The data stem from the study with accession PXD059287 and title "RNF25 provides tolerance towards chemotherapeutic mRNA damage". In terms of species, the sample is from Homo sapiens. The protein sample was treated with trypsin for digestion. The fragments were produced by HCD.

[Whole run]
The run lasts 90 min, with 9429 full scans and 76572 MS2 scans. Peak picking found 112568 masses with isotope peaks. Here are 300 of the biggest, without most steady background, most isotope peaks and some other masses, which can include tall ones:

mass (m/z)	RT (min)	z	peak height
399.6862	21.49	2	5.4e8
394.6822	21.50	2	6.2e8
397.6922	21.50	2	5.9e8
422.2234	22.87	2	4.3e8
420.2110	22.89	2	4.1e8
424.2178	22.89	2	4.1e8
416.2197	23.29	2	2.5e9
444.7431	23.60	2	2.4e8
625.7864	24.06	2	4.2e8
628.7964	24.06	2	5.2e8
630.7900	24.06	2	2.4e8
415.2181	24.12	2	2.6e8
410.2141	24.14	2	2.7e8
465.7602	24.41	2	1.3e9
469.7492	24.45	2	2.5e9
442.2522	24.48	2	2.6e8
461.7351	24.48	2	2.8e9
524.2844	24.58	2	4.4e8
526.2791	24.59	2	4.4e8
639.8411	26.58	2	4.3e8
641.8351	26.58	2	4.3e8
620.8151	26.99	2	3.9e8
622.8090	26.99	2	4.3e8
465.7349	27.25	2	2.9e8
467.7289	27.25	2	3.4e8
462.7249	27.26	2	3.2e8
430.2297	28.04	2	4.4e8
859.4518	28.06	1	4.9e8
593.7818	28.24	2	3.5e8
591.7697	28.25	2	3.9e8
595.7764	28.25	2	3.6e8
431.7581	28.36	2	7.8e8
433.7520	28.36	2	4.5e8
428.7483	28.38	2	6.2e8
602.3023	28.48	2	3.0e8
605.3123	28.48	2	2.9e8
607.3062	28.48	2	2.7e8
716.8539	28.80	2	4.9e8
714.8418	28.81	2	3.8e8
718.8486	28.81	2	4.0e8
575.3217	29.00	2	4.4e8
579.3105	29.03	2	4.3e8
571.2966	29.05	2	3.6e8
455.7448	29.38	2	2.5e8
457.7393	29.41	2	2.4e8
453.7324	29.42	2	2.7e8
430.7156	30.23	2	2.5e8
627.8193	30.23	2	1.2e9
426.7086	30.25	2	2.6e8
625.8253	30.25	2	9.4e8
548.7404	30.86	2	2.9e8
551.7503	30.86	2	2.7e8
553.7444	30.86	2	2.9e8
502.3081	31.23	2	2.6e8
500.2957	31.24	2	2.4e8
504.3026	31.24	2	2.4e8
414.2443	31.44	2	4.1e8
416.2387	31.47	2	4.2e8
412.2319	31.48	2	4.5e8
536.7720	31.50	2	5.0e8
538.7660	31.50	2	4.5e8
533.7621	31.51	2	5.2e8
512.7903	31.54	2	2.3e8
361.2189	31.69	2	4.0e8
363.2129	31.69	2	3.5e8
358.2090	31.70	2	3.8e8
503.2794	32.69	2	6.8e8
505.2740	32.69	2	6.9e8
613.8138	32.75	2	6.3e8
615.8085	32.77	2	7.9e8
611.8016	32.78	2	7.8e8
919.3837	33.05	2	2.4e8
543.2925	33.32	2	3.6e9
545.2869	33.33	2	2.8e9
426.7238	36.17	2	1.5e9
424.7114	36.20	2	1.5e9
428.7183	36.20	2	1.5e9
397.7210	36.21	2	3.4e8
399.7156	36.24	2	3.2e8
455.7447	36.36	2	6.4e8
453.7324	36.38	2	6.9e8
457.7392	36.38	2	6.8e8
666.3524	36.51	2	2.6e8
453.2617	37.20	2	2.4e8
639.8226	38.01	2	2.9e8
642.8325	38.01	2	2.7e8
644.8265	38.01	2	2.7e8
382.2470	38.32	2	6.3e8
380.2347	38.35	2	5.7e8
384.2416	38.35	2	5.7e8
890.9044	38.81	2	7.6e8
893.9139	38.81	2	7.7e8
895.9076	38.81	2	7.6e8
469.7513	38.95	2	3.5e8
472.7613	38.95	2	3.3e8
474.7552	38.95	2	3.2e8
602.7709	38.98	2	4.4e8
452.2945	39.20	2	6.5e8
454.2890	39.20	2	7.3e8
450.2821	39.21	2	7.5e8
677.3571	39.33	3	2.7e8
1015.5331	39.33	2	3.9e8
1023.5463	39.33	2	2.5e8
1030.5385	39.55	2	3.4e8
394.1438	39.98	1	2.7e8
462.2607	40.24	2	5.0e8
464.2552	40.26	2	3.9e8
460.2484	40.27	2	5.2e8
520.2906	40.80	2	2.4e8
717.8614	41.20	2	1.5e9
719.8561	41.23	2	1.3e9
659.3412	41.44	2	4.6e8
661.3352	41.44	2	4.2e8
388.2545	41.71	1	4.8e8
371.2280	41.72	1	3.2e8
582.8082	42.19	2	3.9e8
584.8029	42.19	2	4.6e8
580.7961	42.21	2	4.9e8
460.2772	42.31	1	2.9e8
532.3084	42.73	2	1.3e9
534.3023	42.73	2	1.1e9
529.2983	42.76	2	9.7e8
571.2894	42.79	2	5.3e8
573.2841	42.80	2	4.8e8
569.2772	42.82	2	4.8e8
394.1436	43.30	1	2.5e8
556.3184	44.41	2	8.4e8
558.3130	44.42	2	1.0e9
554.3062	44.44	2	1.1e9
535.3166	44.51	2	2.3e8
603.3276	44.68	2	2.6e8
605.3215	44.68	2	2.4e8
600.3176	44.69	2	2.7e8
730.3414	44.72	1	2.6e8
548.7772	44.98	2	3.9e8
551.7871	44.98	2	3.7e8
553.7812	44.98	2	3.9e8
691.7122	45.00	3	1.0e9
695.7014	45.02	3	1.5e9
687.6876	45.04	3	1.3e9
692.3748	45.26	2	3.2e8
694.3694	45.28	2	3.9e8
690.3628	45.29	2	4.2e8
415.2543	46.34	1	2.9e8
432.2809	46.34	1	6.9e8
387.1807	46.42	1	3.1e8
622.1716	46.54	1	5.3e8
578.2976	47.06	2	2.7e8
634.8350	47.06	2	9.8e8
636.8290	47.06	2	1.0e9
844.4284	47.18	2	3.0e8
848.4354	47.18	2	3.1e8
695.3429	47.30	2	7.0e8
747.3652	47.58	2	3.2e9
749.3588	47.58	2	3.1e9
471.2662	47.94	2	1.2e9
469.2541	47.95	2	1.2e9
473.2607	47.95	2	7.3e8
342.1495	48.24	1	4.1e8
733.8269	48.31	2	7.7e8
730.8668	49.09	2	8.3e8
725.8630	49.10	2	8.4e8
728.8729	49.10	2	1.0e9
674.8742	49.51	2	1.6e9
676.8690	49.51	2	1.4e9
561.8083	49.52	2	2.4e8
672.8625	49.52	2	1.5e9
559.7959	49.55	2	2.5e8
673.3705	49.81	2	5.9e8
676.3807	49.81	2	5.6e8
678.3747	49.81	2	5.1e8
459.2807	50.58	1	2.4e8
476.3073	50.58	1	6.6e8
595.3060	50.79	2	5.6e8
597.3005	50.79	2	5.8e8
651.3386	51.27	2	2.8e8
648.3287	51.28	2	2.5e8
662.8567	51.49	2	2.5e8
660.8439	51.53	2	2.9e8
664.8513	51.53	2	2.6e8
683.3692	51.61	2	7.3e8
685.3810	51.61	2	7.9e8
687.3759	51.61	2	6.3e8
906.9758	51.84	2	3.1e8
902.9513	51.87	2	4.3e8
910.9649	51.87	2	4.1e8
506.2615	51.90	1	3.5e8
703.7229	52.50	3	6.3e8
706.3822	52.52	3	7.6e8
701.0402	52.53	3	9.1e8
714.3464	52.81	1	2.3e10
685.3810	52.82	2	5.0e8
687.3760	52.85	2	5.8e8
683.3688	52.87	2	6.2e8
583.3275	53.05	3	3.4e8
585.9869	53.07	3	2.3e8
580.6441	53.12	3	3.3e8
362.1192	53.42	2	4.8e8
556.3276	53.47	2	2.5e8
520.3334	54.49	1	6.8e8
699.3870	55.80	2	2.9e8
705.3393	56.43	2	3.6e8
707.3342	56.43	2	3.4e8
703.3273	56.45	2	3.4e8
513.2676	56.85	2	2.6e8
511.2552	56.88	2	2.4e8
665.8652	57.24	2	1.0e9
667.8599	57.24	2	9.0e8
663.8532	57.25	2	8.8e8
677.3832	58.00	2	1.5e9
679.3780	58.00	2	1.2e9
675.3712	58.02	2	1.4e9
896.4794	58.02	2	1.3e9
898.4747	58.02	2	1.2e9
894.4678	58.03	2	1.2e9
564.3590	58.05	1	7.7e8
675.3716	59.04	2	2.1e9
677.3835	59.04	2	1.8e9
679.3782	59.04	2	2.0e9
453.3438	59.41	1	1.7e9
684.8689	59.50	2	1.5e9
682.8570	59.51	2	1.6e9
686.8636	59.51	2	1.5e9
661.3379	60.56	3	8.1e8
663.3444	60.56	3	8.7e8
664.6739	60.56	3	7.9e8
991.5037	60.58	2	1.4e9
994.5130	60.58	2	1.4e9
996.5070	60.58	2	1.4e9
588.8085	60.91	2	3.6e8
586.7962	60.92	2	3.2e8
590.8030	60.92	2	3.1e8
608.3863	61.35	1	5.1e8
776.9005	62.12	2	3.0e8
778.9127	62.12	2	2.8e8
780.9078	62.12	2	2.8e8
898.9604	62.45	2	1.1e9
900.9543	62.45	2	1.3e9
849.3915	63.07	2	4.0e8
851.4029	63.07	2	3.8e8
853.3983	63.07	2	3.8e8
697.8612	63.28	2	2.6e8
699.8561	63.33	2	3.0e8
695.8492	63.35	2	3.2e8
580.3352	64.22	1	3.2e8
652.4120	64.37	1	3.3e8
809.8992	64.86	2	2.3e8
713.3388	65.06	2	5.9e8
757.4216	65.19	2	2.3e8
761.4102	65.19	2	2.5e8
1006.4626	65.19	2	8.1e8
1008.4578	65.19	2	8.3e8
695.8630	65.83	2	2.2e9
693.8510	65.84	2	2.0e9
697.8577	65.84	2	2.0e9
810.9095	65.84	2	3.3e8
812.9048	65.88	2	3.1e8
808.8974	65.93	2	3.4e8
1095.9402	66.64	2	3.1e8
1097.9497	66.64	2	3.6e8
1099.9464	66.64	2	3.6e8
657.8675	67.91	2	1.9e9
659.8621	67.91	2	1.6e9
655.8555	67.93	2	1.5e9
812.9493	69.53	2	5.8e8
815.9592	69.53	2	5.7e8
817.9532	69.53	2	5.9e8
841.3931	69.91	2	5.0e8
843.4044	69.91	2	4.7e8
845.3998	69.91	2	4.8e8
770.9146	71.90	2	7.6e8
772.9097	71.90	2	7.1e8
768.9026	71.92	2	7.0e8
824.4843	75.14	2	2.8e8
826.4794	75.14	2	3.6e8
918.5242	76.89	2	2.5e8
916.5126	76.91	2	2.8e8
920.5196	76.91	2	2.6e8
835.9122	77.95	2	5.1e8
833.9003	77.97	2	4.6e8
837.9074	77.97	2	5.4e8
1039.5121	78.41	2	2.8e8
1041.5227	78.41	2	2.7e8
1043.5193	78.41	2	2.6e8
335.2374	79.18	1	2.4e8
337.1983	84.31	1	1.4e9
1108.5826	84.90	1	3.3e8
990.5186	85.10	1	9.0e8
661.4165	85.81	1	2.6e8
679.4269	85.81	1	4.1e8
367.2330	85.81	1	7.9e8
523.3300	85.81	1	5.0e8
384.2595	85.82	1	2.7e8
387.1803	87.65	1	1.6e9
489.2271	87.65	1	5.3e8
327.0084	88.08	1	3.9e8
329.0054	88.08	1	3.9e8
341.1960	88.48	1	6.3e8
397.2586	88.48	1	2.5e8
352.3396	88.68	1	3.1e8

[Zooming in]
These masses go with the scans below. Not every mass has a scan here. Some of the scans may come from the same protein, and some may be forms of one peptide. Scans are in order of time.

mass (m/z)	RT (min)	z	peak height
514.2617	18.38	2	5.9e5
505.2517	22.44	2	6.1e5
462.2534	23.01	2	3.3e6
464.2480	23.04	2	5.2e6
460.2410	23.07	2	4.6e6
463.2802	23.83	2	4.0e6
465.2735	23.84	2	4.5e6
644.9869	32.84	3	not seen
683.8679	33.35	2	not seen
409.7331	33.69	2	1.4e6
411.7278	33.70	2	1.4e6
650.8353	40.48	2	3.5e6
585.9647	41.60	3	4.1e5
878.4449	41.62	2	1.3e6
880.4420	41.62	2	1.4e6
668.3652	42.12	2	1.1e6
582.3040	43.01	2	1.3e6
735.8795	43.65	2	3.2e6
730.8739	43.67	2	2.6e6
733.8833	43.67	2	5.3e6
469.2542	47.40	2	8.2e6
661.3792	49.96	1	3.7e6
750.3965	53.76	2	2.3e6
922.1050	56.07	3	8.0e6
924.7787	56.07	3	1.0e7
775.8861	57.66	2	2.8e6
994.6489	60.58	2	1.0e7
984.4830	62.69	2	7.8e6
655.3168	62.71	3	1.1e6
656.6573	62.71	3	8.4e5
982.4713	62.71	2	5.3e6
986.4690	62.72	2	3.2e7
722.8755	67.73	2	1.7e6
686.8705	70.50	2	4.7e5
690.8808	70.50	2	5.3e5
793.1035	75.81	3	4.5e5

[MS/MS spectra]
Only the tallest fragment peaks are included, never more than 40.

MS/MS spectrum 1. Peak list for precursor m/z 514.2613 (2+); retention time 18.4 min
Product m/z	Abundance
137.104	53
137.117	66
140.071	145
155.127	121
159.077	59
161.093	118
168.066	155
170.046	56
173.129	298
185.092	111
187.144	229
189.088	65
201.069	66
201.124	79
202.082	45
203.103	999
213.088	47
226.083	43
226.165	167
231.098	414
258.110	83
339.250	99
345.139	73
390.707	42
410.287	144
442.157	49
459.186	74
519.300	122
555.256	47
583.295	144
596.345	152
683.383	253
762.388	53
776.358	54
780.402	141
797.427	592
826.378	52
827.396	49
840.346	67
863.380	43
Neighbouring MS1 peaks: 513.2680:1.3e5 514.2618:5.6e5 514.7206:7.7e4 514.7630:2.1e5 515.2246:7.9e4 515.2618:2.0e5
Peaks accounted for:
mz,ion
203.103,a2
797.427,y8
231.098,b2
683.383,y7
226.165,y2
596.345,y6
410.287,y4
780.402,y8-NH3
155.127,y1
339.250,y3
258.110,int(GEA)
345.139,b3
137.117,y1-H2O
213.088,b2-H2O
202.082,int(NS)
390.707,y8-NH3^2
Proposed sequence: TENSGEALAK(+8.01)
Probability correct: 99%
Close rivals: none

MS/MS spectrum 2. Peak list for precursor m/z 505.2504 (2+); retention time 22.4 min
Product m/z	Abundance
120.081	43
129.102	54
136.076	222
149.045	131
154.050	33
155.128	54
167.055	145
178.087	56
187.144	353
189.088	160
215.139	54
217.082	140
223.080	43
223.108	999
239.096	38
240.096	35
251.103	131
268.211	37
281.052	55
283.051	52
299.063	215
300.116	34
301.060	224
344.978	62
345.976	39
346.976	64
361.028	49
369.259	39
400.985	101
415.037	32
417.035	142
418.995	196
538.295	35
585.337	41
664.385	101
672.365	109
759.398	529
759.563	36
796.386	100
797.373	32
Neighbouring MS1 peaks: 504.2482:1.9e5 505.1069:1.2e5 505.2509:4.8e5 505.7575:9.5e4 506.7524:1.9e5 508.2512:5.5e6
Peaks accounted for:
mz,ion
223.108,a2
759.398,y7
187.144,int(TL-CO)
136.076,imm(Y)
189.088,int(SE-CO)
217.082,int(SE)
251.103,b2
672.365,y6
155.128,y1
215.139,int(TL)
585.337,y5
369.259,y3
268.211,y2
Proposed sequence: SYSSSETLK(+8.01)
Probability correct: 99%
Close rivals: none

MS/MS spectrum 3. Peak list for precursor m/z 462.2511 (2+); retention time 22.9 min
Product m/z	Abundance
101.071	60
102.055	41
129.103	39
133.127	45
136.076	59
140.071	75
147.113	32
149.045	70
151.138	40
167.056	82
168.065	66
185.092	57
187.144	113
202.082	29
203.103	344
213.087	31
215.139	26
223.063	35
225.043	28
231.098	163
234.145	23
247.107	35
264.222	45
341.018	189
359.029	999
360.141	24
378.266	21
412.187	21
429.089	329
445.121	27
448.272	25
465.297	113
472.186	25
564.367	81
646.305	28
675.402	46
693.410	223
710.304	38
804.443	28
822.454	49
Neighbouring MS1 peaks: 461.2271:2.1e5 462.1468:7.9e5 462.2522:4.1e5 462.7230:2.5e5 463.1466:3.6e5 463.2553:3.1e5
Peaks accounted for:
mz,ion
203.103,a2
693.410,y6
231.098,b2
465.297,y4
564.367,y5
822.454,y7
675.402,y6-H2O
264.222,y2
133.127,y1-H2O
102.055,imm(E)
151.138,y1
213.087,b2-H2O
804.443,y7-H2O
448.272,y4-NH3
360.141,b3
378.266,y3
Proposed sequence: TEEVSNLK(+4.03)
Probability correct: 99%
Close rivals: none

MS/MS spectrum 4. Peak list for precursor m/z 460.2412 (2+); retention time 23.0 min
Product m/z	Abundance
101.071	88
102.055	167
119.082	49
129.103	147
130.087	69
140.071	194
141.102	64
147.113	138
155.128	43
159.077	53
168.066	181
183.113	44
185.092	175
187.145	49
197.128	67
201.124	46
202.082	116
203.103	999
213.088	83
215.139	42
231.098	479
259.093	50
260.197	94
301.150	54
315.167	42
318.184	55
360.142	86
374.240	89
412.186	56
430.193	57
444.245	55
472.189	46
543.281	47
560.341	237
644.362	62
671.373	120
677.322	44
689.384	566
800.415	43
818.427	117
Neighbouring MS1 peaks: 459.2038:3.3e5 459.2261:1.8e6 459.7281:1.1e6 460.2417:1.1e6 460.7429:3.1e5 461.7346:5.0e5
Against scan 3, the neutral mass is about 4.02 Da lighter. Recurring here: scan 3's b2 and b3. Shifted by that mass: that scan's y1 to 147.113, y2 to 260.197, y3 to 374.240, y5 to 560.341, y6 to 689.384.
Peaks accounted for:
mz,ion
203.103,a2
689.384,y6
231.098,b2
560.341,y5
102.055,imm(E)
129.103,y1-H2O
147.113,y1
671.373,y6-H2O
818.427,y7
202.082,int(SN)
260.197,y2
374.240,y3
360.142,b3
213.088,b2-H2O
130.087,y1-NH3
430.193,int(EVSN)
444.245,y4-NH3
301.150,int(VSN)
259.093,int(EE)
800.415,y7-H2O
315.167,int(SNL)
Proposed sequence: TEEVSNLK
Probability correct: 99%
Close rivals: none

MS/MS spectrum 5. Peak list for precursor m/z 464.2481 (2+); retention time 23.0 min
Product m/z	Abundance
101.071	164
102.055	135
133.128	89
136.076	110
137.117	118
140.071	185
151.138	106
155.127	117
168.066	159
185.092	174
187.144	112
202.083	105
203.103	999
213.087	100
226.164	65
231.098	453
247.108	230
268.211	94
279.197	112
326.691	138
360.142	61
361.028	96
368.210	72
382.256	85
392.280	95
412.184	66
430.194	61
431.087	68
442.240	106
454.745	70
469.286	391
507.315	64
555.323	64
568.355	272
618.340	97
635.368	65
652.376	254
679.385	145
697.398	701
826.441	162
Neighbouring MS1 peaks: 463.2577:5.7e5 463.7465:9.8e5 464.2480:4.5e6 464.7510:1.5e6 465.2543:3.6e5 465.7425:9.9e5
Compared with scan 4, the neutral mass is about 8.01 Da heavier. The peaks in common include that scan's b2 and b3. Moved by the same mass: that scan's y1 to 155.127, y2 to 268.211, y3 to 382.256, y5 to 568.355, y6 to 697.398.
Peaks accounted for:
mz,ion
203.103,a2
697.398,y6
231.098,b2
469.286,y4
568.355,y5
826.441,y7
679.385,y6-H2O
102.055,imm(E)
137.117,y1-H2O
155.127,y1
202.083,int(SN)
213.087,b2-H2O
268.211,y2
382.256,y3
430.194,int(EVSN)
360.142,b3
Proposed sequence: TEEVSNLK(+8.01)
Probability correct: 99%
Close rivals: none

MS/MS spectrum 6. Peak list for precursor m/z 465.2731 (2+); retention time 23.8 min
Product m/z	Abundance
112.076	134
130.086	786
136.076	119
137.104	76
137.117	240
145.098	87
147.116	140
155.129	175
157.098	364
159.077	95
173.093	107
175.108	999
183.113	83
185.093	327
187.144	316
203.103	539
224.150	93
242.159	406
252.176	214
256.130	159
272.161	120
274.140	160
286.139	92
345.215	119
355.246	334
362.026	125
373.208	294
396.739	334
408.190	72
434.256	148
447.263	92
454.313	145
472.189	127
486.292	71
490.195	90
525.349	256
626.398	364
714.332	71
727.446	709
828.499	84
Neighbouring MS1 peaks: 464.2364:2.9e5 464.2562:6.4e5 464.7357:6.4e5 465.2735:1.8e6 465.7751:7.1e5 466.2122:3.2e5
Peaks accounted for:
mz,ion
175.108,a2
727.446,y7
203.103,b2
242.159,y2
626.398,y6
355.246,y3
185.093,b2-H2O
373.208,int(TTAV)
525.349,y5
137.117,y1-H2O
155.129,y1
274.140,int(TTA)
256.130,int(TTA-H2O)
454.313,y4
272.161,int(TAV)
173.093,int(TA)
224.150,y2-H2O
286.139,b3-H2O
145.098,int(TA-CO)
828.499,y8
Proposed sequence: TTTTAVISK(+8.01)
Probability correct: 99%
Close rivals: none

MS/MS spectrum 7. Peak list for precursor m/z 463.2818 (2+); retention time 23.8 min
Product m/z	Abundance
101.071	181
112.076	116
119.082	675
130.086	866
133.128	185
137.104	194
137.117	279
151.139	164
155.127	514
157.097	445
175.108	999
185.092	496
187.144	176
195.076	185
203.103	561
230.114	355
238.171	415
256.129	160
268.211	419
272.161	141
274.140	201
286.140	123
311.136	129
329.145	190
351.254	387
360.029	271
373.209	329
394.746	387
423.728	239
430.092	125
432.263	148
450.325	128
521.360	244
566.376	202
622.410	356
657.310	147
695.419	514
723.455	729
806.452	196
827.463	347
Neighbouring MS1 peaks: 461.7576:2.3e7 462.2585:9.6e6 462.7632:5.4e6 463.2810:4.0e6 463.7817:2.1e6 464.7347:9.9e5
Compared with scan 6, this peptide measures about 3.98 Da lighter. Recurring here: scan 6's b2. Moved by the same mass: that scan's y2 to 238.171, y3 to 351.254, y4 to 450.325, y5 to 521.360, y6 to 622.410.
Peaks accounted for:
mz,ion
175.108,a2
723.455,y7
203.103,b2
185.092,b2-H2O
238.171,y2
351.254,y3
622.410,y6
373.209,int(TTAV)
521.360,y5
274.140,int(TTA)
133.128,y1-H2O
151.139,y1
256.129,int(TTA-H2O)
272.161,int(TAV)
450.325,y4
286.140,b3-H2O
Proposed sequence: TTTTAVISK(+4.03)
Probability correct: 99%
Close rivals: none

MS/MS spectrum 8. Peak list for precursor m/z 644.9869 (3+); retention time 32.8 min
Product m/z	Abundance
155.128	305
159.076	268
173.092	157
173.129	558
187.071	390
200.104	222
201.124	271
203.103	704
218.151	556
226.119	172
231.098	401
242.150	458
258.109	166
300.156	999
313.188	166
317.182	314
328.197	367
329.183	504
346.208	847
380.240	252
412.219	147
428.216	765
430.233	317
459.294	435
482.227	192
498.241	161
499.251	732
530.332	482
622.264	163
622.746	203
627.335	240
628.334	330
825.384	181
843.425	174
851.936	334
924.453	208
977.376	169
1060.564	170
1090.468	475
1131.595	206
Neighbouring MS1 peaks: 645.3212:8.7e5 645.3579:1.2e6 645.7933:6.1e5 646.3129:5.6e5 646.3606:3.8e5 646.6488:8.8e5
Against scan 1, the neutral mass is about 905.43 Da heavier. Recurring here: scan 1's b2 and y1. Moved by the same mass: scan 1's y2 to 1131.595 (y10 here).
Peaks accounted for:
mz,ion
203.103,a2
231.098,b2
851.936,y16^2
155.128,y1
380.240,y3
924.453,y8
1131.595,y10
825.384,y7
843.425,y16-NH3^2
1060.564,y9
258.109,int(GEA)
Proposed sequence: TENSGEALAK(+8.01)VEDSNPQK(+8.01)
Probability correct: 90%
Close rivals: none

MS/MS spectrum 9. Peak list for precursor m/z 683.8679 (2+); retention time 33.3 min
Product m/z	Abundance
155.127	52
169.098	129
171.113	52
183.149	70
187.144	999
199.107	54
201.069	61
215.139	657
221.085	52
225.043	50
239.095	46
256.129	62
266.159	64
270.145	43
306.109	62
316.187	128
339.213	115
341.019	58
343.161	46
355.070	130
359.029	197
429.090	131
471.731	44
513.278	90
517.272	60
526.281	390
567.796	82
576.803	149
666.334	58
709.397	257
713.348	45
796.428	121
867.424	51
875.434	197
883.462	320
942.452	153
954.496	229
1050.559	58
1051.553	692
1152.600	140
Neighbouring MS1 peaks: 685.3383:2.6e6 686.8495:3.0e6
Peaks accounted for:
mz,ion
187.144,a2
1051.553,y11
215.139,b2
526.281,y11^2
883.462,y9
709.397,y7
954.496,y10
576.803,y12^2
1152.600,y12
169.098,int(PA)
316.187,b3
796.428,y8
339.213,y3
513.278,y5
567.796,y12-H2O^2
256.129,int(PAS)
517.272,y11-H2O^2
199.107,int(TP)
171.113,int(TP-CO)
155.127,y1
343.161,int(PASS)
270.145,int(TPA)
Proposed sequence: TLTPASSPVSSPSK(+8.01)
Probability correct: 99%
Close rivals: none

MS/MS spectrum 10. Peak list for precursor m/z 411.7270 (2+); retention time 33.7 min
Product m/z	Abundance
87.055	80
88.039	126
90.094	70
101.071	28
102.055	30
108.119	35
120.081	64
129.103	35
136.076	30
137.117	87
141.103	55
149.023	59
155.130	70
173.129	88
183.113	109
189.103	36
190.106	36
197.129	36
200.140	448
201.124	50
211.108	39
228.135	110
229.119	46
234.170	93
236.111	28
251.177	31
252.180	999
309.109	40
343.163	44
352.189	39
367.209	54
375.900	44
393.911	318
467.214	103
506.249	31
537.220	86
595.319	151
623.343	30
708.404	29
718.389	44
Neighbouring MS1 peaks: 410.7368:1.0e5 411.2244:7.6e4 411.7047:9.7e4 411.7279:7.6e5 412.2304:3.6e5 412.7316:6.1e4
Peaks accounted for:
mz,ion
252.180,y2
200.140,a2
595.319,y5
88.039,imm(D)
228.135,b2
234.170,y2-H2O
137.117,y1-H2O
87.055,a1
367.209,y3
201.124,int(LD-CO)
229.119,int(LD)
343.163,b3
211.108,b2-NH3
708.404,y6
Proposed sequence: NLDIDPK(+8.01)
Probability correct: 99%
Close rivals: none

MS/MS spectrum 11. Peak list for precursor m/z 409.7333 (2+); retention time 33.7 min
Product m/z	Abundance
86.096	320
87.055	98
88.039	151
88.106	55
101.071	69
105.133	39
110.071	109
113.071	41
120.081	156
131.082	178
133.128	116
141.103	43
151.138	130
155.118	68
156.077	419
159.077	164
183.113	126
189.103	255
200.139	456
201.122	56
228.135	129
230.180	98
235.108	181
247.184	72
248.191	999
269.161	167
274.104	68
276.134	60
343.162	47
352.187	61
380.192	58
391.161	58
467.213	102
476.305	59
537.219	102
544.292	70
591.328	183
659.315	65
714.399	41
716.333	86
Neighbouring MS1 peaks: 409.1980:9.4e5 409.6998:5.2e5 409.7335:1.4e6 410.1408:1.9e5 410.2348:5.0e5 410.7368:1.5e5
Compared with scan 10, this peptide measures about 3.99 Da lighter. The peaks in common include scan 10's b2 and b3. Moved by the same mass: that scan's y2 to 248.191, y5 to 591.328.
Peaks accounted for:
mz,ion
248.191,y2
200.139,a2
86.096,imm(L/I)
591.328,y5
88.039,imm(D)
151.138,y1
228.135,b2
133.128,y1-H2O
87.055,a1
230.180,y2-H2O
476.305,y4
343.162,b3
Proposed sequence: NLDIDPK(+4.03)
Probability correct: 95%
Close rivals: none

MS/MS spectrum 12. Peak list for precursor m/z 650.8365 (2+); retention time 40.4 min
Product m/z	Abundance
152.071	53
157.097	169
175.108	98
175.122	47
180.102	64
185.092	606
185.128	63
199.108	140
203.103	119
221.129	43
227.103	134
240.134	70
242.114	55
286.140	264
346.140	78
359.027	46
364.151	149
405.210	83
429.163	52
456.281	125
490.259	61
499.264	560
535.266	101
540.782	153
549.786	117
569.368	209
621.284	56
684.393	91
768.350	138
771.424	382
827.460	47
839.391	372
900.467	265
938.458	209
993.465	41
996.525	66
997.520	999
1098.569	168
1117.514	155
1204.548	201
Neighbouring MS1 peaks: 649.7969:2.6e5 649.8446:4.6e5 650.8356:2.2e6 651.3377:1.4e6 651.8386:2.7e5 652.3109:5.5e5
Peaks accounted for:
mz,ion
997.520,y9
185.092,b2-H2O
499.264,y9^2
771.424,y7
900.467,y8
286.140,b3-H2O
569.368,y5
1098.569,y10
540.782,y10-H2O^2
199.108,int(TP)
227.103,int(PE)
456.281,y4
203.103,b2
549.786,y10^2
175.108,a2
684.393,y6
185.128,y1
490.259,y9-H2O^2
429.163,int(PESD)
Proposed sequence: TTTPESDLGTLR(+10.01)
Probability correct: 99%
Close rivals: none

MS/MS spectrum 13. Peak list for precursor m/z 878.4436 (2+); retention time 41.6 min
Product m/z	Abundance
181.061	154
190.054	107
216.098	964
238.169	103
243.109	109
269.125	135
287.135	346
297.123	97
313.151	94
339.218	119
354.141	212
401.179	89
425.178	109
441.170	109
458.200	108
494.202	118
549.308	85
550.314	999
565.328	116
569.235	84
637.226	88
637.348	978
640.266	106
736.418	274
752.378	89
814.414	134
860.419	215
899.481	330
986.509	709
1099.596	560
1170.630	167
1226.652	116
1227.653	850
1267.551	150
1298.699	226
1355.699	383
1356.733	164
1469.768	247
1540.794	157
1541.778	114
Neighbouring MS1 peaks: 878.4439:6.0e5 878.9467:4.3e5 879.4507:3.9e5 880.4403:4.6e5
Peaks accounted for:
mz,ion
550.314,y5
637.348,y6
216.098,b2
1227.653,y12
986.509,y9
1099.596,y10
287.135,b3
899.481,y8
736.418,y7
1469.768,y15
1298.699,y13
1170.630,y11
1540.794,y16
269.125,b3-H2O
339.218,y3
243.109,int(ANG)
441.170,b5-NH3
458.200,b5
640.266,b8-NH3
238.169,y2
313.151,int(PNT)
401.179,b4
569.235,b7-NH3
Proposed sequence: SQANGAGALSYVSPNTSK(+4.03)
Probability correct: 99%
Close rivals: none

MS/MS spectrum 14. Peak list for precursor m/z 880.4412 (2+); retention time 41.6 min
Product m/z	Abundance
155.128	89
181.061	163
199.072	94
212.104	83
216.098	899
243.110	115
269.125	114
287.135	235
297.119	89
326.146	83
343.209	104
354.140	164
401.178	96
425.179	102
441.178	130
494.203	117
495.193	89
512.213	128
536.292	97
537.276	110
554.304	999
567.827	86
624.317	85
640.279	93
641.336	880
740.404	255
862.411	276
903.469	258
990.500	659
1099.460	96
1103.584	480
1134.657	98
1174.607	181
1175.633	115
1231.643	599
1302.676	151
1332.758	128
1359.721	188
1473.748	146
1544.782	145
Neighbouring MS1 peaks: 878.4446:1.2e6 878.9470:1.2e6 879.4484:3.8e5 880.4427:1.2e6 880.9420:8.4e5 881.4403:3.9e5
Against scan 13, the neutral mass is about 4.00 Da heavier. Shared peaks include that scan's b2, b3 and b4. Moved by the same mass: scan 13's y3 to 343.209, y5 to 554.304, y6 to 641.336, y7 to 740.404, y8 to 903.469.
Peaks accounted for:
mz,ion
554.304,y5
216.098,b2
641.336,y6
990.500,y9
1231.643,y12
1103.584,y10
903.469,y8
740.404,y7
287.135,b3
1302.676,y13
1473.748,y15
1544.782,y16
441.178,b5-NH3
512.213,b6-NH3
243.110,int(ANG)
269.125,b3-H2O
537.276,y5-NH3
343.209,y3
536.292,y5-H2O
401.178,b4
199.072,b2-NH3
155.128,y1
212.104,int(PN)
Proposed sequence: SQANGAGALSYVSPNTSK(+8.01)
Probability correct: 99%
Close rivals: none

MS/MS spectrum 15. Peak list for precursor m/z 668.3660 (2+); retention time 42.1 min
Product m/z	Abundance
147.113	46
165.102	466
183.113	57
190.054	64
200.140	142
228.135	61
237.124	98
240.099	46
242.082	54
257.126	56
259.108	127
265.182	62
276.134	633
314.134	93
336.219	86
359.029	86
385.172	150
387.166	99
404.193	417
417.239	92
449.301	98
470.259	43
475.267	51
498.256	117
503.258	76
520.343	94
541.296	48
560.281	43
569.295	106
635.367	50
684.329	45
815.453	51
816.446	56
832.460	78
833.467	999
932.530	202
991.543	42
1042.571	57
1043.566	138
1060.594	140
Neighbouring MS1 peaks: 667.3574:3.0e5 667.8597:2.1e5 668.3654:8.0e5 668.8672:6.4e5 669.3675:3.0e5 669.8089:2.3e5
Peaks accounted for:
mz,ion
833.467,y8
276.134,b2
404.193,b3
932.530,y9
385.172,int(PTDA)
200.140,int(QV-CO)
1060.594,y10
1043.566,y10-NH3
259.108,b2-NH3
498.256,int(PTDAL)
569.295,int(PTDALA)
387.166,b3-NH3
449.301,y4
520.343,y5
314.134,int(PTD)
417.239,y8^2
336.219,y3
503.258,b4
265.182,y2
228.135,int(QV)
1042.571,y10-H2O
257.126,int(QQ)
816.446,y8-NH3
815.453,y8-H2O
475.267,a4
635.367,y6
684.329,b6-NH3
Proposed sequence: FQQVPTDALANK(+4.03)
Probability correct: 99%
Close rivals: none

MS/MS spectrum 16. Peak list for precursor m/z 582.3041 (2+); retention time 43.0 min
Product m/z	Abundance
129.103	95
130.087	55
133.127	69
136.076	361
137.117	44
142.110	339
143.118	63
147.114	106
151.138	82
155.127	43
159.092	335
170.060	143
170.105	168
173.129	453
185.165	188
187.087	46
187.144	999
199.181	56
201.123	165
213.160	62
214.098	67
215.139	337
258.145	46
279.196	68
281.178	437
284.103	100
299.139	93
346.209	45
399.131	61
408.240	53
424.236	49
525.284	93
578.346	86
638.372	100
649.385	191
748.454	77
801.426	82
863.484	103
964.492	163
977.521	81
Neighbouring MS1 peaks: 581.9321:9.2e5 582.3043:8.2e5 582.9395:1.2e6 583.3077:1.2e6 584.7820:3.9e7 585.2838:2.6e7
Peaks accounted for:
mz,ion
159.092,imm(W)
649.385,y7
863.484,y9
284.103,b2-NH3
578.346,y6
151.138,y1
977.521,y10
748.454,y8
133.127,y1-H2O
279.196,y3
399.131,b3-NH3
408.240,y4
Proposed sequence: WNDVAGLEGAK(+4.03)
Probability correct: 99%
Close rivals: none

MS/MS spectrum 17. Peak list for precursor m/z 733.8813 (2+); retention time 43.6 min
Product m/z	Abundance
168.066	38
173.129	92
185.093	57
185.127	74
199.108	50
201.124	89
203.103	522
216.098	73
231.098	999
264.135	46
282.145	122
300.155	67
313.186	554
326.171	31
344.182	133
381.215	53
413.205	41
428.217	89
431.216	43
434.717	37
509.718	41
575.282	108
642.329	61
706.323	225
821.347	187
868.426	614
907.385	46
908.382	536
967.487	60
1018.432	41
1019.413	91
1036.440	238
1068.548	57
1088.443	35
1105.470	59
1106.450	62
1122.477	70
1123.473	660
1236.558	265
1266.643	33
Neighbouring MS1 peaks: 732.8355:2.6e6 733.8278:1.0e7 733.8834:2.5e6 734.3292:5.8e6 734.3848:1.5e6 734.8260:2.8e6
Peaks accounted for:
mz,ion
868.426,y7
173.129,a2
201.124,b2
642.329,y5
967.487,y8
1068.548,y9
381.215,b4-H2O
434.717,y7^2
1266.643,y11
Proposed sequence: SLPTTVPESPNYR(+6.02)
Probability correct: 70%
Close rivals: other, probability 30%

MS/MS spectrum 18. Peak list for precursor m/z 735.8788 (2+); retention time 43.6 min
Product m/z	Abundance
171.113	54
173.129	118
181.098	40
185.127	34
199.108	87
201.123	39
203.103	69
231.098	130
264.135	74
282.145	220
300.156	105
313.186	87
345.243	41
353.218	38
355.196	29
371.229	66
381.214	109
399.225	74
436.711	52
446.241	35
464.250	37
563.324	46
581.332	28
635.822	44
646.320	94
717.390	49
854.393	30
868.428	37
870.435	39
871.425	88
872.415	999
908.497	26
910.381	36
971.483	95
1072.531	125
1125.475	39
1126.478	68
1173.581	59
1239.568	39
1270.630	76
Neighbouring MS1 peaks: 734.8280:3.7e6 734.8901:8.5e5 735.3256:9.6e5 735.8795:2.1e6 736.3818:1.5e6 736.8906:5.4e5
Peaks accounted for:
mz,ion
872.415,y7
282.145,int(PTT-H2O)
1072.531,y9
173.129,a2
381.214,b4-H2O
300.156,int(PTT)
971.483,y8
646.320,y5
199.108,int(PT)
1270.630,y11
399.225,b4
203.103,int(TT)
371.229,a4
1173.581,y10
171.113,int(PT-CO)
436.711,y7^2
635.822,y11^2
181.098,int(PT-H2O)
201.123,b2
185.127,y1
581.332,b6-H2O
Proposed sequence: SLPTTVPESPNYR(+10.01)
Probability correct: 99%
Close rivals: none

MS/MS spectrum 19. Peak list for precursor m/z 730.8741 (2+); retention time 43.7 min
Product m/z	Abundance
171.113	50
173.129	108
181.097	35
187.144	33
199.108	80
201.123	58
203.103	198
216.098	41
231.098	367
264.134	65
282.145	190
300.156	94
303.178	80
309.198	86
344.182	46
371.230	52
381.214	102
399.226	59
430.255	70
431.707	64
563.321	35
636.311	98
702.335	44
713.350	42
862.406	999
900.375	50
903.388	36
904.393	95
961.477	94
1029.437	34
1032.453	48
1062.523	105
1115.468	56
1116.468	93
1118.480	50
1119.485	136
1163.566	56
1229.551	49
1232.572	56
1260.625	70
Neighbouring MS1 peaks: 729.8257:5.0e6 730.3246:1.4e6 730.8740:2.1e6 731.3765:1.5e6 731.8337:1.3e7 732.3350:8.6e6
Against scan 18, the neutral mass is about 10.01 Da lighter. Shared peaks include that scan's b2 and b4. Shifted by that mass, divided by the ion's charge: that scan's y5 to 636.311, y7 to 862.406, y7^2 to 431.707, y8 to 961.477, y9 to 1062.523.
Peaks accounted for:
mz,ion
862.406,y7
203.103,int(TT)
282.145,int(PTT-H2O)
173.129,a2
1062.523,y9
381.214,b4-H2O
636.311,y5
961.477,y8
300.156,int(PTT)
199.108,int(PT)
1260.625,y11
431.707,y7^2
399.226,b4
201.123,b2
1163.566,y10
371.230,a4
171.113,int(PT-CO)
181.097,int(PT-H2O)
Proposed sequence: SLPTTVPESPNYR
Probability correct: 99%
Close rivals: none

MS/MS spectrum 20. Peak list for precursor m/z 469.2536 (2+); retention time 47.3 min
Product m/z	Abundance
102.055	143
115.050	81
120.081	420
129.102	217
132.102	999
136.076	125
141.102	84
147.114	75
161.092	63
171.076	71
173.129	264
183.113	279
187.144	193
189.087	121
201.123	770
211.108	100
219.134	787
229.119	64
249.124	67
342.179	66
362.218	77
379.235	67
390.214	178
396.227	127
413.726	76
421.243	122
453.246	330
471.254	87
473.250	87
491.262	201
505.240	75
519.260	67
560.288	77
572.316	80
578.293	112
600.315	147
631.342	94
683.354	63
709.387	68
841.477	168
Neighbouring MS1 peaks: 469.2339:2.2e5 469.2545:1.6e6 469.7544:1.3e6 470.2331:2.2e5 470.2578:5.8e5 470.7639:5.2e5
Peaks accounted for:
mz,ion
132.102,y1
219.134,y2
201.123,a2
120.081,imm(F)
453.246,b3-H2O
491.262,int(K(+114.04)FT)
390.214,int(K(+114.04)F)
600.315,b4-H2O
102.055,a1
189.087,int(TS)
578.293,int(K(+114.04)FTS)
211.108,b2-H2O
473.250,int(K(+114.04)FT-H2O)
471.254,b3
362.218,int(K(+114.04)F-CO)
171.076,int(TS-H2O)
709.387,y5
249.124,int(FT)
229.119,b2
161.092,int(TS-CO)
Proposed sequence: EVK(+114.04)FTSL
Probability correct: 98%
Close rivals: none

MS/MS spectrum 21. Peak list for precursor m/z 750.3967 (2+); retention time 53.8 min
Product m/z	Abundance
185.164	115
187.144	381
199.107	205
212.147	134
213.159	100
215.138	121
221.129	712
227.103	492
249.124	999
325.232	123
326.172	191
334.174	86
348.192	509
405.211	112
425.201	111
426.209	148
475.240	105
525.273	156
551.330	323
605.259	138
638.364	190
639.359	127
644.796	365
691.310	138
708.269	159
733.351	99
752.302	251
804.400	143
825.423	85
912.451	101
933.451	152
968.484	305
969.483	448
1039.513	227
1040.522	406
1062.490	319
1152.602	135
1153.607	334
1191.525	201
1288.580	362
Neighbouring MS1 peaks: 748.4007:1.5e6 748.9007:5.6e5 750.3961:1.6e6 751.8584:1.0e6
Peaks accounted for: no assignments
Proposed sequence: not identified

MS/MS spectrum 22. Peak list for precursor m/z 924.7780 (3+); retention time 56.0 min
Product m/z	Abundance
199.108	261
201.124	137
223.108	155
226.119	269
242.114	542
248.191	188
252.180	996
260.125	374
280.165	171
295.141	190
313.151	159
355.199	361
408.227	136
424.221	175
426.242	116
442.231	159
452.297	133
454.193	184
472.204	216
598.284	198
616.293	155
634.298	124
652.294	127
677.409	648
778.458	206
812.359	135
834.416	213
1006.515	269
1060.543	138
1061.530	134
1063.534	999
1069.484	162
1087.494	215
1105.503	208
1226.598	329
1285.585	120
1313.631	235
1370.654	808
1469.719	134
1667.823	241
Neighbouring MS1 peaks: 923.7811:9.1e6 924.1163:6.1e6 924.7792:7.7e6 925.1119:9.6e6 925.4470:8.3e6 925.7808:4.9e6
Peaks accounted for:
mz,ion
1063.534,y9
252.180,y2
1370.654,y12
677.409,y6
242.114,b3-H2O
260.125,b3
355.199,b4-H2O
1226.598,y10
226.119,int(PQ)
1006.515,y8
199.108,int(TP)
1667.823,y15
1313.631,y11
472.204,int(PSEGT)
1087.494,b12-H2O
834.416,y15^2
1105.503,b12
778.458,y7
295.141,int(PQS-H2O)
442.231,b5-H2O
313.151,int(PQS)
616.293,b7-H2O
201.124,int(SI)
1469.719,y13
452.297,y4
1285.585,b14-H2O
Proposed sequence: TASISSSPSEGTPTVGSYGC[+125.0477]TPQSLPK[+8.0142]
Probability correct: 90%
Close rivals: none

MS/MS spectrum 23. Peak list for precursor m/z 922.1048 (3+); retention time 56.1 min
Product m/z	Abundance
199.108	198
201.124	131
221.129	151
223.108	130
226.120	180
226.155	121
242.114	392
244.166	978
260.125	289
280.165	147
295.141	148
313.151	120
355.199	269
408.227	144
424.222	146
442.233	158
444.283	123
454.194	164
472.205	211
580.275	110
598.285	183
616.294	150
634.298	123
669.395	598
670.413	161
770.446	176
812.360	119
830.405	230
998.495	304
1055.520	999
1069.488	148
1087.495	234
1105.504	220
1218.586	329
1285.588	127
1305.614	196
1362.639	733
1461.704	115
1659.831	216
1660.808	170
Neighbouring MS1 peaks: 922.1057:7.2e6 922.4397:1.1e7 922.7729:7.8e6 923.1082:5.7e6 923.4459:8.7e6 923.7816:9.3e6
Against scan 22, the neutral mass is about 8.02 Da lighter. Shared peaks include that scan's b3 and b12. Shifted by that mass: that scan's y2 to 244.166, y4 to 444.283, y6 to 669.395, y7 to 770.446, y8 to 998.495.
Peaks accounted for:
mz,ion
1055.520,y9
244.166,y2
1362.639,y12
669.395,y6
242.114,b3-H2O
1218.586,y10
998.495,y8
260.125,b3
355.199,b4-H2O
1087.495,b12-H2O
830.405,y15^2
1105.504,b12
472.205,int(PSEGT)
199.108,int(TP)
1305.614,y11
226.120,int(PQ)
770.446,y7
442.233,b5-H2O
616.294,b7-H2O
295.141,int(PQS-H2O)
201.124,int(SI)
1285.588,b14-H2O
444.283,y4
634.298,b7
226.155,y2-H2O
313.151,int(PQS)
1461.704,y13
Proposed sequence: TASISSSPSEGTPTVGSYGC[+125.0477]TPQSLPK
Probability correct: 90%
Close rivals: none

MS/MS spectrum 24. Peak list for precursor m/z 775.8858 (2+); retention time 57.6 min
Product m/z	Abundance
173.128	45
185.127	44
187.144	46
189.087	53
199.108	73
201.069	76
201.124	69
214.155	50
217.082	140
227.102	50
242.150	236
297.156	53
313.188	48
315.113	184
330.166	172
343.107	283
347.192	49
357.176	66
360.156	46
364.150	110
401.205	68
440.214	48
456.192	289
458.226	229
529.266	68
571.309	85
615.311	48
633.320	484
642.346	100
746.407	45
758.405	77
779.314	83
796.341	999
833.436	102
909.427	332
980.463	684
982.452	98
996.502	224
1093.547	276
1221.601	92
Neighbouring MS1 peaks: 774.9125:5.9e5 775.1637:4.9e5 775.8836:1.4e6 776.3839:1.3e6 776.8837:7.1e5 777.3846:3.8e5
Peaks accounted for:
mz,ion
633.320,y6
456.192,b3
343.107,b2
996.502,y9
315.113,a2
833.436,y8
615.311,y6-H2O
746.407,y7
Proposed sequence: NC[+125.0477]LVYSIPTNSSK
Probability correct: 90%
Close rivals: none

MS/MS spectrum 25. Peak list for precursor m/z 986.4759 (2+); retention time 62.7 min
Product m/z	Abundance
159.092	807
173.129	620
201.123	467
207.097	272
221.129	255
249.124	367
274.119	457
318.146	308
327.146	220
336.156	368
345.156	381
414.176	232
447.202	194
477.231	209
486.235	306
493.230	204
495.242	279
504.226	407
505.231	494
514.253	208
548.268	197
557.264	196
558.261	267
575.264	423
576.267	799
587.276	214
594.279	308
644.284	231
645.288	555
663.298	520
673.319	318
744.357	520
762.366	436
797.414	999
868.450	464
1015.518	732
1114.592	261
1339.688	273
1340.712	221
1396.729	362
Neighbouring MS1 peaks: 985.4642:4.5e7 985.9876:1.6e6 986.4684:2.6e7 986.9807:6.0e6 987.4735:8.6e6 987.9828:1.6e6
Peaks accounted for:
mz,ion
797.414,y7
1015.518,y9
173.129,a2
201.123,b2
868.450,y8
1396.729,y13
1339.688,y12
1114.592,y10
587.276,y5
Proposed sequence: TVMDEGPQVFAPLSEESK(+8.01)
Probability correct: 90%
Close rivals: none

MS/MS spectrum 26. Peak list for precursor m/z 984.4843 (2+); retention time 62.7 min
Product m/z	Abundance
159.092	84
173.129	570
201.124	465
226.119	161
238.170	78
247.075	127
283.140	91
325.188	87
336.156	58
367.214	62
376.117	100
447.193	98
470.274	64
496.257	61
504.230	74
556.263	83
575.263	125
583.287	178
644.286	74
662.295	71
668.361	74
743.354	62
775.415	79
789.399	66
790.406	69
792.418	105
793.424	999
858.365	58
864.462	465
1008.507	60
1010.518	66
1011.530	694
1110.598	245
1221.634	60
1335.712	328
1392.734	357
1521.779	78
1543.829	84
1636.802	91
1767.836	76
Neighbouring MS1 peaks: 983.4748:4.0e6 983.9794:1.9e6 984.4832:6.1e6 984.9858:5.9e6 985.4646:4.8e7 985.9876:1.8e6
Relative to scan 25, this peptide measures about 3.98 Da lighter. The peaks in common include that scan's b2. Shifted by that mass: that scan's y5 to 583.287, y7 to 793.424, y8 to 864.462, y9 to 1011.530, y10 to 1110.598.
Peaks accounted for:
mz,ion
793.424,y7
1011.530,y9
173.129,a2
201.124,b2
864.462,y8
1392.734,y13
1335.712,y12
1110.598,y10
583.287,y5
226.119,int(PQ)
247.075,int(MD)
376.117,int(MDE)
447.193,b4
283.140,int(GPQ)
1636.802,y15
325.188,int(PQV)
556.263,int(PLSEE)
775.415,y7-H2O
238.170,y2
1521.779,y14
1767.836,y16
668.361,y12^2
367.214,y3
496.257,y4
1221.634,y11-NH3
858.365,b8
Proposed sequence: TVMDEGPQVFAPLSEESK(+4.03)
Probability correct: 99%
Close rivals: none

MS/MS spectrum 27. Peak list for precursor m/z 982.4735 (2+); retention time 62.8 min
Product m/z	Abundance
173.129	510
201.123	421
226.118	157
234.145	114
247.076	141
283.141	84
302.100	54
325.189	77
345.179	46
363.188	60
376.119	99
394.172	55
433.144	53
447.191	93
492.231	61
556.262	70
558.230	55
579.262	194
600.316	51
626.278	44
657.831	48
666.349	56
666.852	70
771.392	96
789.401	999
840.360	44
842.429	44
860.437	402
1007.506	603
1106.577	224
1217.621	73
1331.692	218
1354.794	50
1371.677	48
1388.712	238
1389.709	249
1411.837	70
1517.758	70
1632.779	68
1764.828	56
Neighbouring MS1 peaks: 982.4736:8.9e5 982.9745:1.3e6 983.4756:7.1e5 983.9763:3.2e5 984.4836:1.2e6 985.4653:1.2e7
Compared with scan 26, the neutral mass is about 4.02 Da lighter. Recurring here: scan 26's b2 and b4. Moved by the same mass: scan 26's y2 to 234.145, y3 to 363.188, y4 to 492.231, y5 to 579.262, y7 to 789.401.
Peaks accounted for:
mz,ion
789.401,y7
1007.506,y9
173.129,a2
201.123,b2
860.437,y8
1389.709,y13 iso1
1388.712,y13
1106.577,y10
1331.692,y12
579.262,y5
226.118,int(PQ)
247.076,int(MD)
234.145,y2
376.119,int(MDE)
771.392,y7-H2O
447.191,b4
283.141,int(GPQ)
325.189,int(PQV)
1217.621,y11-NH3
556.262,int(PLSEE)
666.852,y12^2 iso1
1517.758,y14
1632.779,y15
492.231,y4
363.188,y3
666.349,y12^2
558.230,b5-H2O
302.100,int(DEG)
657.831,y12-NH3^2
1371.677,y13-NH3
345.179,y3-H2O
840.360,b8-H2O
842.429,y8-H2O
Proposed sequence: TVMDEGPQVFAPLSEESK
Probability correct: 99%
Close rivals: none

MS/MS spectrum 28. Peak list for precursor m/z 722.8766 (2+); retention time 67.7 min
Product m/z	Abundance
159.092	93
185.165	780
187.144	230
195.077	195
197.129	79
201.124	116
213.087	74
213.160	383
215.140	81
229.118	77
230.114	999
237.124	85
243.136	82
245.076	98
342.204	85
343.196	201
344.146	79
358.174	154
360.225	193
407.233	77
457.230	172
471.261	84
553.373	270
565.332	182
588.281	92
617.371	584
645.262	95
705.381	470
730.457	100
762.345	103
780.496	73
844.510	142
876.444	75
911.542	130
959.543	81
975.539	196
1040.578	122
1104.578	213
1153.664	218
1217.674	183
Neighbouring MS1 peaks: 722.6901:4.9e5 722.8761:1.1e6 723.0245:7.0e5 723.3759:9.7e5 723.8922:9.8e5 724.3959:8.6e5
Peaks accounted for:
mz,ion
185.165,a2
213.160,b2
343.196,y2-NH3
360.225,y2
457.230,b4
762.345,y5
588.281,y3
342.204,b3
344.146,int(VED)
Proposed sequence: LVEDILSSC[+125.0477]K[+114.0429]V
Probability correct: 90%
Close rivals: none

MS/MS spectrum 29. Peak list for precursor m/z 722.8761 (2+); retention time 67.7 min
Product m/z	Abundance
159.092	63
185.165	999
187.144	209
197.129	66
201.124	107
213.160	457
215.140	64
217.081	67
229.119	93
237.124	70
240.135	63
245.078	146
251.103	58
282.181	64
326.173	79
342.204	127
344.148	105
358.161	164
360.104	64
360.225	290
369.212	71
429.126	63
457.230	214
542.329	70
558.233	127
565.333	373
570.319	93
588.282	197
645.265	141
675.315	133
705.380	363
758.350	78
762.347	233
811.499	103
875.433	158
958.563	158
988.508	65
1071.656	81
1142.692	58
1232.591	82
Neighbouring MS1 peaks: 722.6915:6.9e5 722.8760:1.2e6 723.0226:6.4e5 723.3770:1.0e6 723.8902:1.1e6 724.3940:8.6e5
The same precursor as scan 28 and at about the same time. Recurring here: that scan's b2, b3, b4, y2, y3 and y5.
Peaks accounted for:
mz,ion
185.165,a2
213.160,b2
360.225,y2
762.347,y5
457.230,b4
588.282,y3
358.161,int(EDI)
875.433,y6
245.078,int(ED)
645.265,int(SSC[+125.0477]K[+114.0429])
675.315,y4
558.233,int(SC[+125.0477]K[+114.0429])
342.204,b3
201.124,int(LS)
344.148,int(VED)
570.319,b5
229.119,int(VE)
1232.591,y9
217.081,int(ED-CO)
988.508,y7
Proposed sequence: LVEDILSSC[+125.0477]K[+114.0429]V
Probability correct: 90%
Close rivals: none

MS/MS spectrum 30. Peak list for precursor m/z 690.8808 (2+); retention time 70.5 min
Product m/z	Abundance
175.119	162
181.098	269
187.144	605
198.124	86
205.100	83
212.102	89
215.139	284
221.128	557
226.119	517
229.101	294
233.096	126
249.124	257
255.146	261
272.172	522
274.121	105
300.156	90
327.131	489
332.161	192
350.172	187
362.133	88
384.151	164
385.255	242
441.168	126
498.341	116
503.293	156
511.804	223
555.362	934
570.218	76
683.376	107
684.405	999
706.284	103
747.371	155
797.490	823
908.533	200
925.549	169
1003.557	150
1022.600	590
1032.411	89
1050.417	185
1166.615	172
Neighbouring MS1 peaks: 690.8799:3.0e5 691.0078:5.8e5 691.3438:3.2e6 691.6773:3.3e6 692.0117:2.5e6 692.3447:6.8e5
Peaks accounted for:
mz,ion
555.362,y5
272.172,y2
255.146,y2-NH3
385.255,y3
175.119,y1
498.341,y4
Proposed sequence: PDGSLDIQGILPR
Probability correct: 75%
Close rivals: other, probability 25%

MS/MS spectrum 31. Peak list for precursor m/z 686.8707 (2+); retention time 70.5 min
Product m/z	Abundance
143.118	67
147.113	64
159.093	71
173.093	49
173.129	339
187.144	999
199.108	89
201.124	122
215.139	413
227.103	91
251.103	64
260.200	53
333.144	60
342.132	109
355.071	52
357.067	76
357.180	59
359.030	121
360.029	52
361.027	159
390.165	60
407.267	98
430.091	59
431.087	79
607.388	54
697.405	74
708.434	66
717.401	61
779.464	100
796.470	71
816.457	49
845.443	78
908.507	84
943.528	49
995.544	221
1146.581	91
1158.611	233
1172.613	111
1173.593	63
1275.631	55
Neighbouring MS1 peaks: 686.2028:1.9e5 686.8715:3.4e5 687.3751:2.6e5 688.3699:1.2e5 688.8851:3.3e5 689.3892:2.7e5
Peaks accounted for:
mz,ion
187.144,a2
215.139,b2
173.129,int(SL-CO)
1158.611,y10
995.544,y9
201.124,int(SL)
779.464,y7
407.267,y3
908.507,y8
708.434,y6
251.103,int(YS)
147.113,y1
607.388,y5
260.200,y2
173.093,int(AT)
Proposed sequence: TLYSEATSLFIK
Probability correct: 99%
Close rivals: none

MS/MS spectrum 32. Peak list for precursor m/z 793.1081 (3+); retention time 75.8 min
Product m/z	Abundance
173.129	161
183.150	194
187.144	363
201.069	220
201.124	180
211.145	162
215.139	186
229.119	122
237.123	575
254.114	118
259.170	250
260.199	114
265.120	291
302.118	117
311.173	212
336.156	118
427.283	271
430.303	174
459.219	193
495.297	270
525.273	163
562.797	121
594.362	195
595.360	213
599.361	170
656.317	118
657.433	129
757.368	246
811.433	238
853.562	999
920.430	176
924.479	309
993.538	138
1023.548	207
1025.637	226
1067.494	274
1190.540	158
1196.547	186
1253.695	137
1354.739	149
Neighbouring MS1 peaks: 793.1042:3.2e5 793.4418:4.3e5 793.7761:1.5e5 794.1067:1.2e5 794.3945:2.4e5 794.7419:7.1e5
Peaks accounted for:
mz,ion
853.562,y8
924.479,b8
427.283,y8^2
495.297,int(PVNIA)
1025.637,y10
311.173,int(PVN)
1023.548,b9
594.362,int(PVNIAV)
459.219,int(SEK[+114.0429])
430.303,y4
1354.739,y12
1253.695,y11
657.433,y6
562.797,b10^2
260.199,y2
Proposed sequence: [+42.0106]-ASEK[+114.0429]PLAAVTC[+125.0477]TAPVNIAVIK
Probability correct: 90%
Close rivals: none

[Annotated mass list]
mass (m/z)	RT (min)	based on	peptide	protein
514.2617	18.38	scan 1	TENSGEALAK(+8.01)	THYN1
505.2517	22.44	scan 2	SYSSSETLK(+8.01)	TENM3 (or a close relative)
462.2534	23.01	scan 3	TEEVSNLK(+4.03)	LARP1
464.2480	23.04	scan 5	TEEVSNLK(+8.01)	LARP1
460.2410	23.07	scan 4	TEEVSNLK	LARP1
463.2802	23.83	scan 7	TTTTAVISK(+4.03)	MVD
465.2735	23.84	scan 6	TTTTAVISK(+8.01)	MVD
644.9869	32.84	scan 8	TENSGEALAK(+8.01)VEDSNPQK(+8.01)	THYN1
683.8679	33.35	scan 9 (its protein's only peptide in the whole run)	TLTPASSPVSSPSK(+8.01)	FZR1 (rests on one peptide)
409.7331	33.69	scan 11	NLDIDPK(+4.03)	LARP1
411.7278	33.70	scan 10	NLDIDPK(+8.01)	LARP1
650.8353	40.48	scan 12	TTTPESDLGTLR(+10.01)	TENM3
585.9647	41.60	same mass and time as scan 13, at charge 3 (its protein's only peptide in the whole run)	SQANGAGALSYVSPNTSK(+4.03)	PARN (rests on one peptide)
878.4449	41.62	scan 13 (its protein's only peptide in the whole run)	SQANGAGALSYVSPNTSK(+4.03)	PARN (rests on one peptide)
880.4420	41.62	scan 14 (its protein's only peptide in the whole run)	SQANGAGALSYVSPNTSK(+8.01)	PARN (rests on one peptide)
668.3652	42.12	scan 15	FQQVPTDALANK(+4.03)	LARP1
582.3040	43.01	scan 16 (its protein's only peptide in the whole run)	WNDVAGLEGAK(+4.03)	VPS4A (rests on one peptide)
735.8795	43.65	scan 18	SLPTTVPESPNYR(+10.01)	LARP1
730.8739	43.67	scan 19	SLPTTVPESPNYR	LARP1
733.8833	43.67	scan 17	SLPTTVPESPNYR(+6.02) (uncertain)	LARP1, if the peptide is right
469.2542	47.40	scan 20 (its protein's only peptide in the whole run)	EVK(+114.04)FTSL	CD46 (rests on one peptide)
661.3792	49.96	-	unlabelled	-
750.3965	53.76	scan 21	unlabelled	-
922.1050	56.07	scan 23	TASISSSPSEGTPTVGSYGC[+125.0477]TPQSLPK	LARP1
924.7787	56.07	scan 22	TASISSSPSEGTPTVGSYGC[+125.0477]TPQSLPK[+8.0142]	LARP1
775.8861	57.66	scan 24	NC[+125.0477]LVYSIPTNSSK	ZW10
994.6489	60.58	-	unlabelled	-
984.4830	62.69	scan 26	TVMDEGPQVFAPLSEESK(+4.03)	ZW10
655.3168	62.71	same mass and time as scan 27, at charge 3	TVMDEGPQVFAPLSEESK	ZW10
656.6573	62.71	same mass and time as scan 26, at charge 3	TVMDEGPQVFAPLSEESK(+4.03)	ZW10
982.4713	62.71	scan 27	TVMDEGPQVFAPLSEESK	ZW10
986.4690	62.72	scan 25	TVMDEGPQVFAPLSEESK(+8.01)	ZW10
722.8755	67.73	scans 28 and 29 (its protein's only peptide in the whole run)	LVEDILSSC[+125.0477]K[+114.0429]V	MELK (rests on one peptide)
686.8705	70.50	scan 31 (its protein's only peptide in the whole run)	TLYSEATSLFIK	THEM4 (rests on one peptide)
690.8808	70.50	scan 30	PDGSLDIQGILPR (uncertain)	-
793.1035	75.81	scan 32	[+42.0106]-ASEK[+114.0429]PLAAVTC[+125.0477]TAPVNIAVIK	MVD

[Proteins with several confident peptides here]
- Scans 1 and 8: 2 peptides of Thymocyte nuclear protein 1 (THYN1, Q9P016). These scans cover residues 25-42 of its 225 residues.
- Scans 2 and 12: 2 peptides of Teneurin-3 (TENM3, Q9P273). These scans cover residues 40-48 and 2552-2563 of its 2699 residues. 1 of the peptides could also come from a close relative.
- Scans 3, 4, 5, 10, 11, 15, 18, 19, 22 and 23: 5 peptides of La-related protein 1 (LARP1, Q6PKG0). These scans cover residues 532-539, 742-753, 766-778, 845-871 and 1004-1010 of its 1096 residues. Scan 17 may belong here too.
- Scans 6, 7 and 32: 2 peptides of Diphosphomevalonate decarboxylase (MVD, P53602). These scans cover residues 2-22 and 50-58 of its 400 residues.
- Scans 24, 25, 26 and 27: 2 peptides of Centromere/kinetochore protein zw10 homolog (ZW10, O43264). These scans cover residues 345-357 and 688-705 of its 779 residues.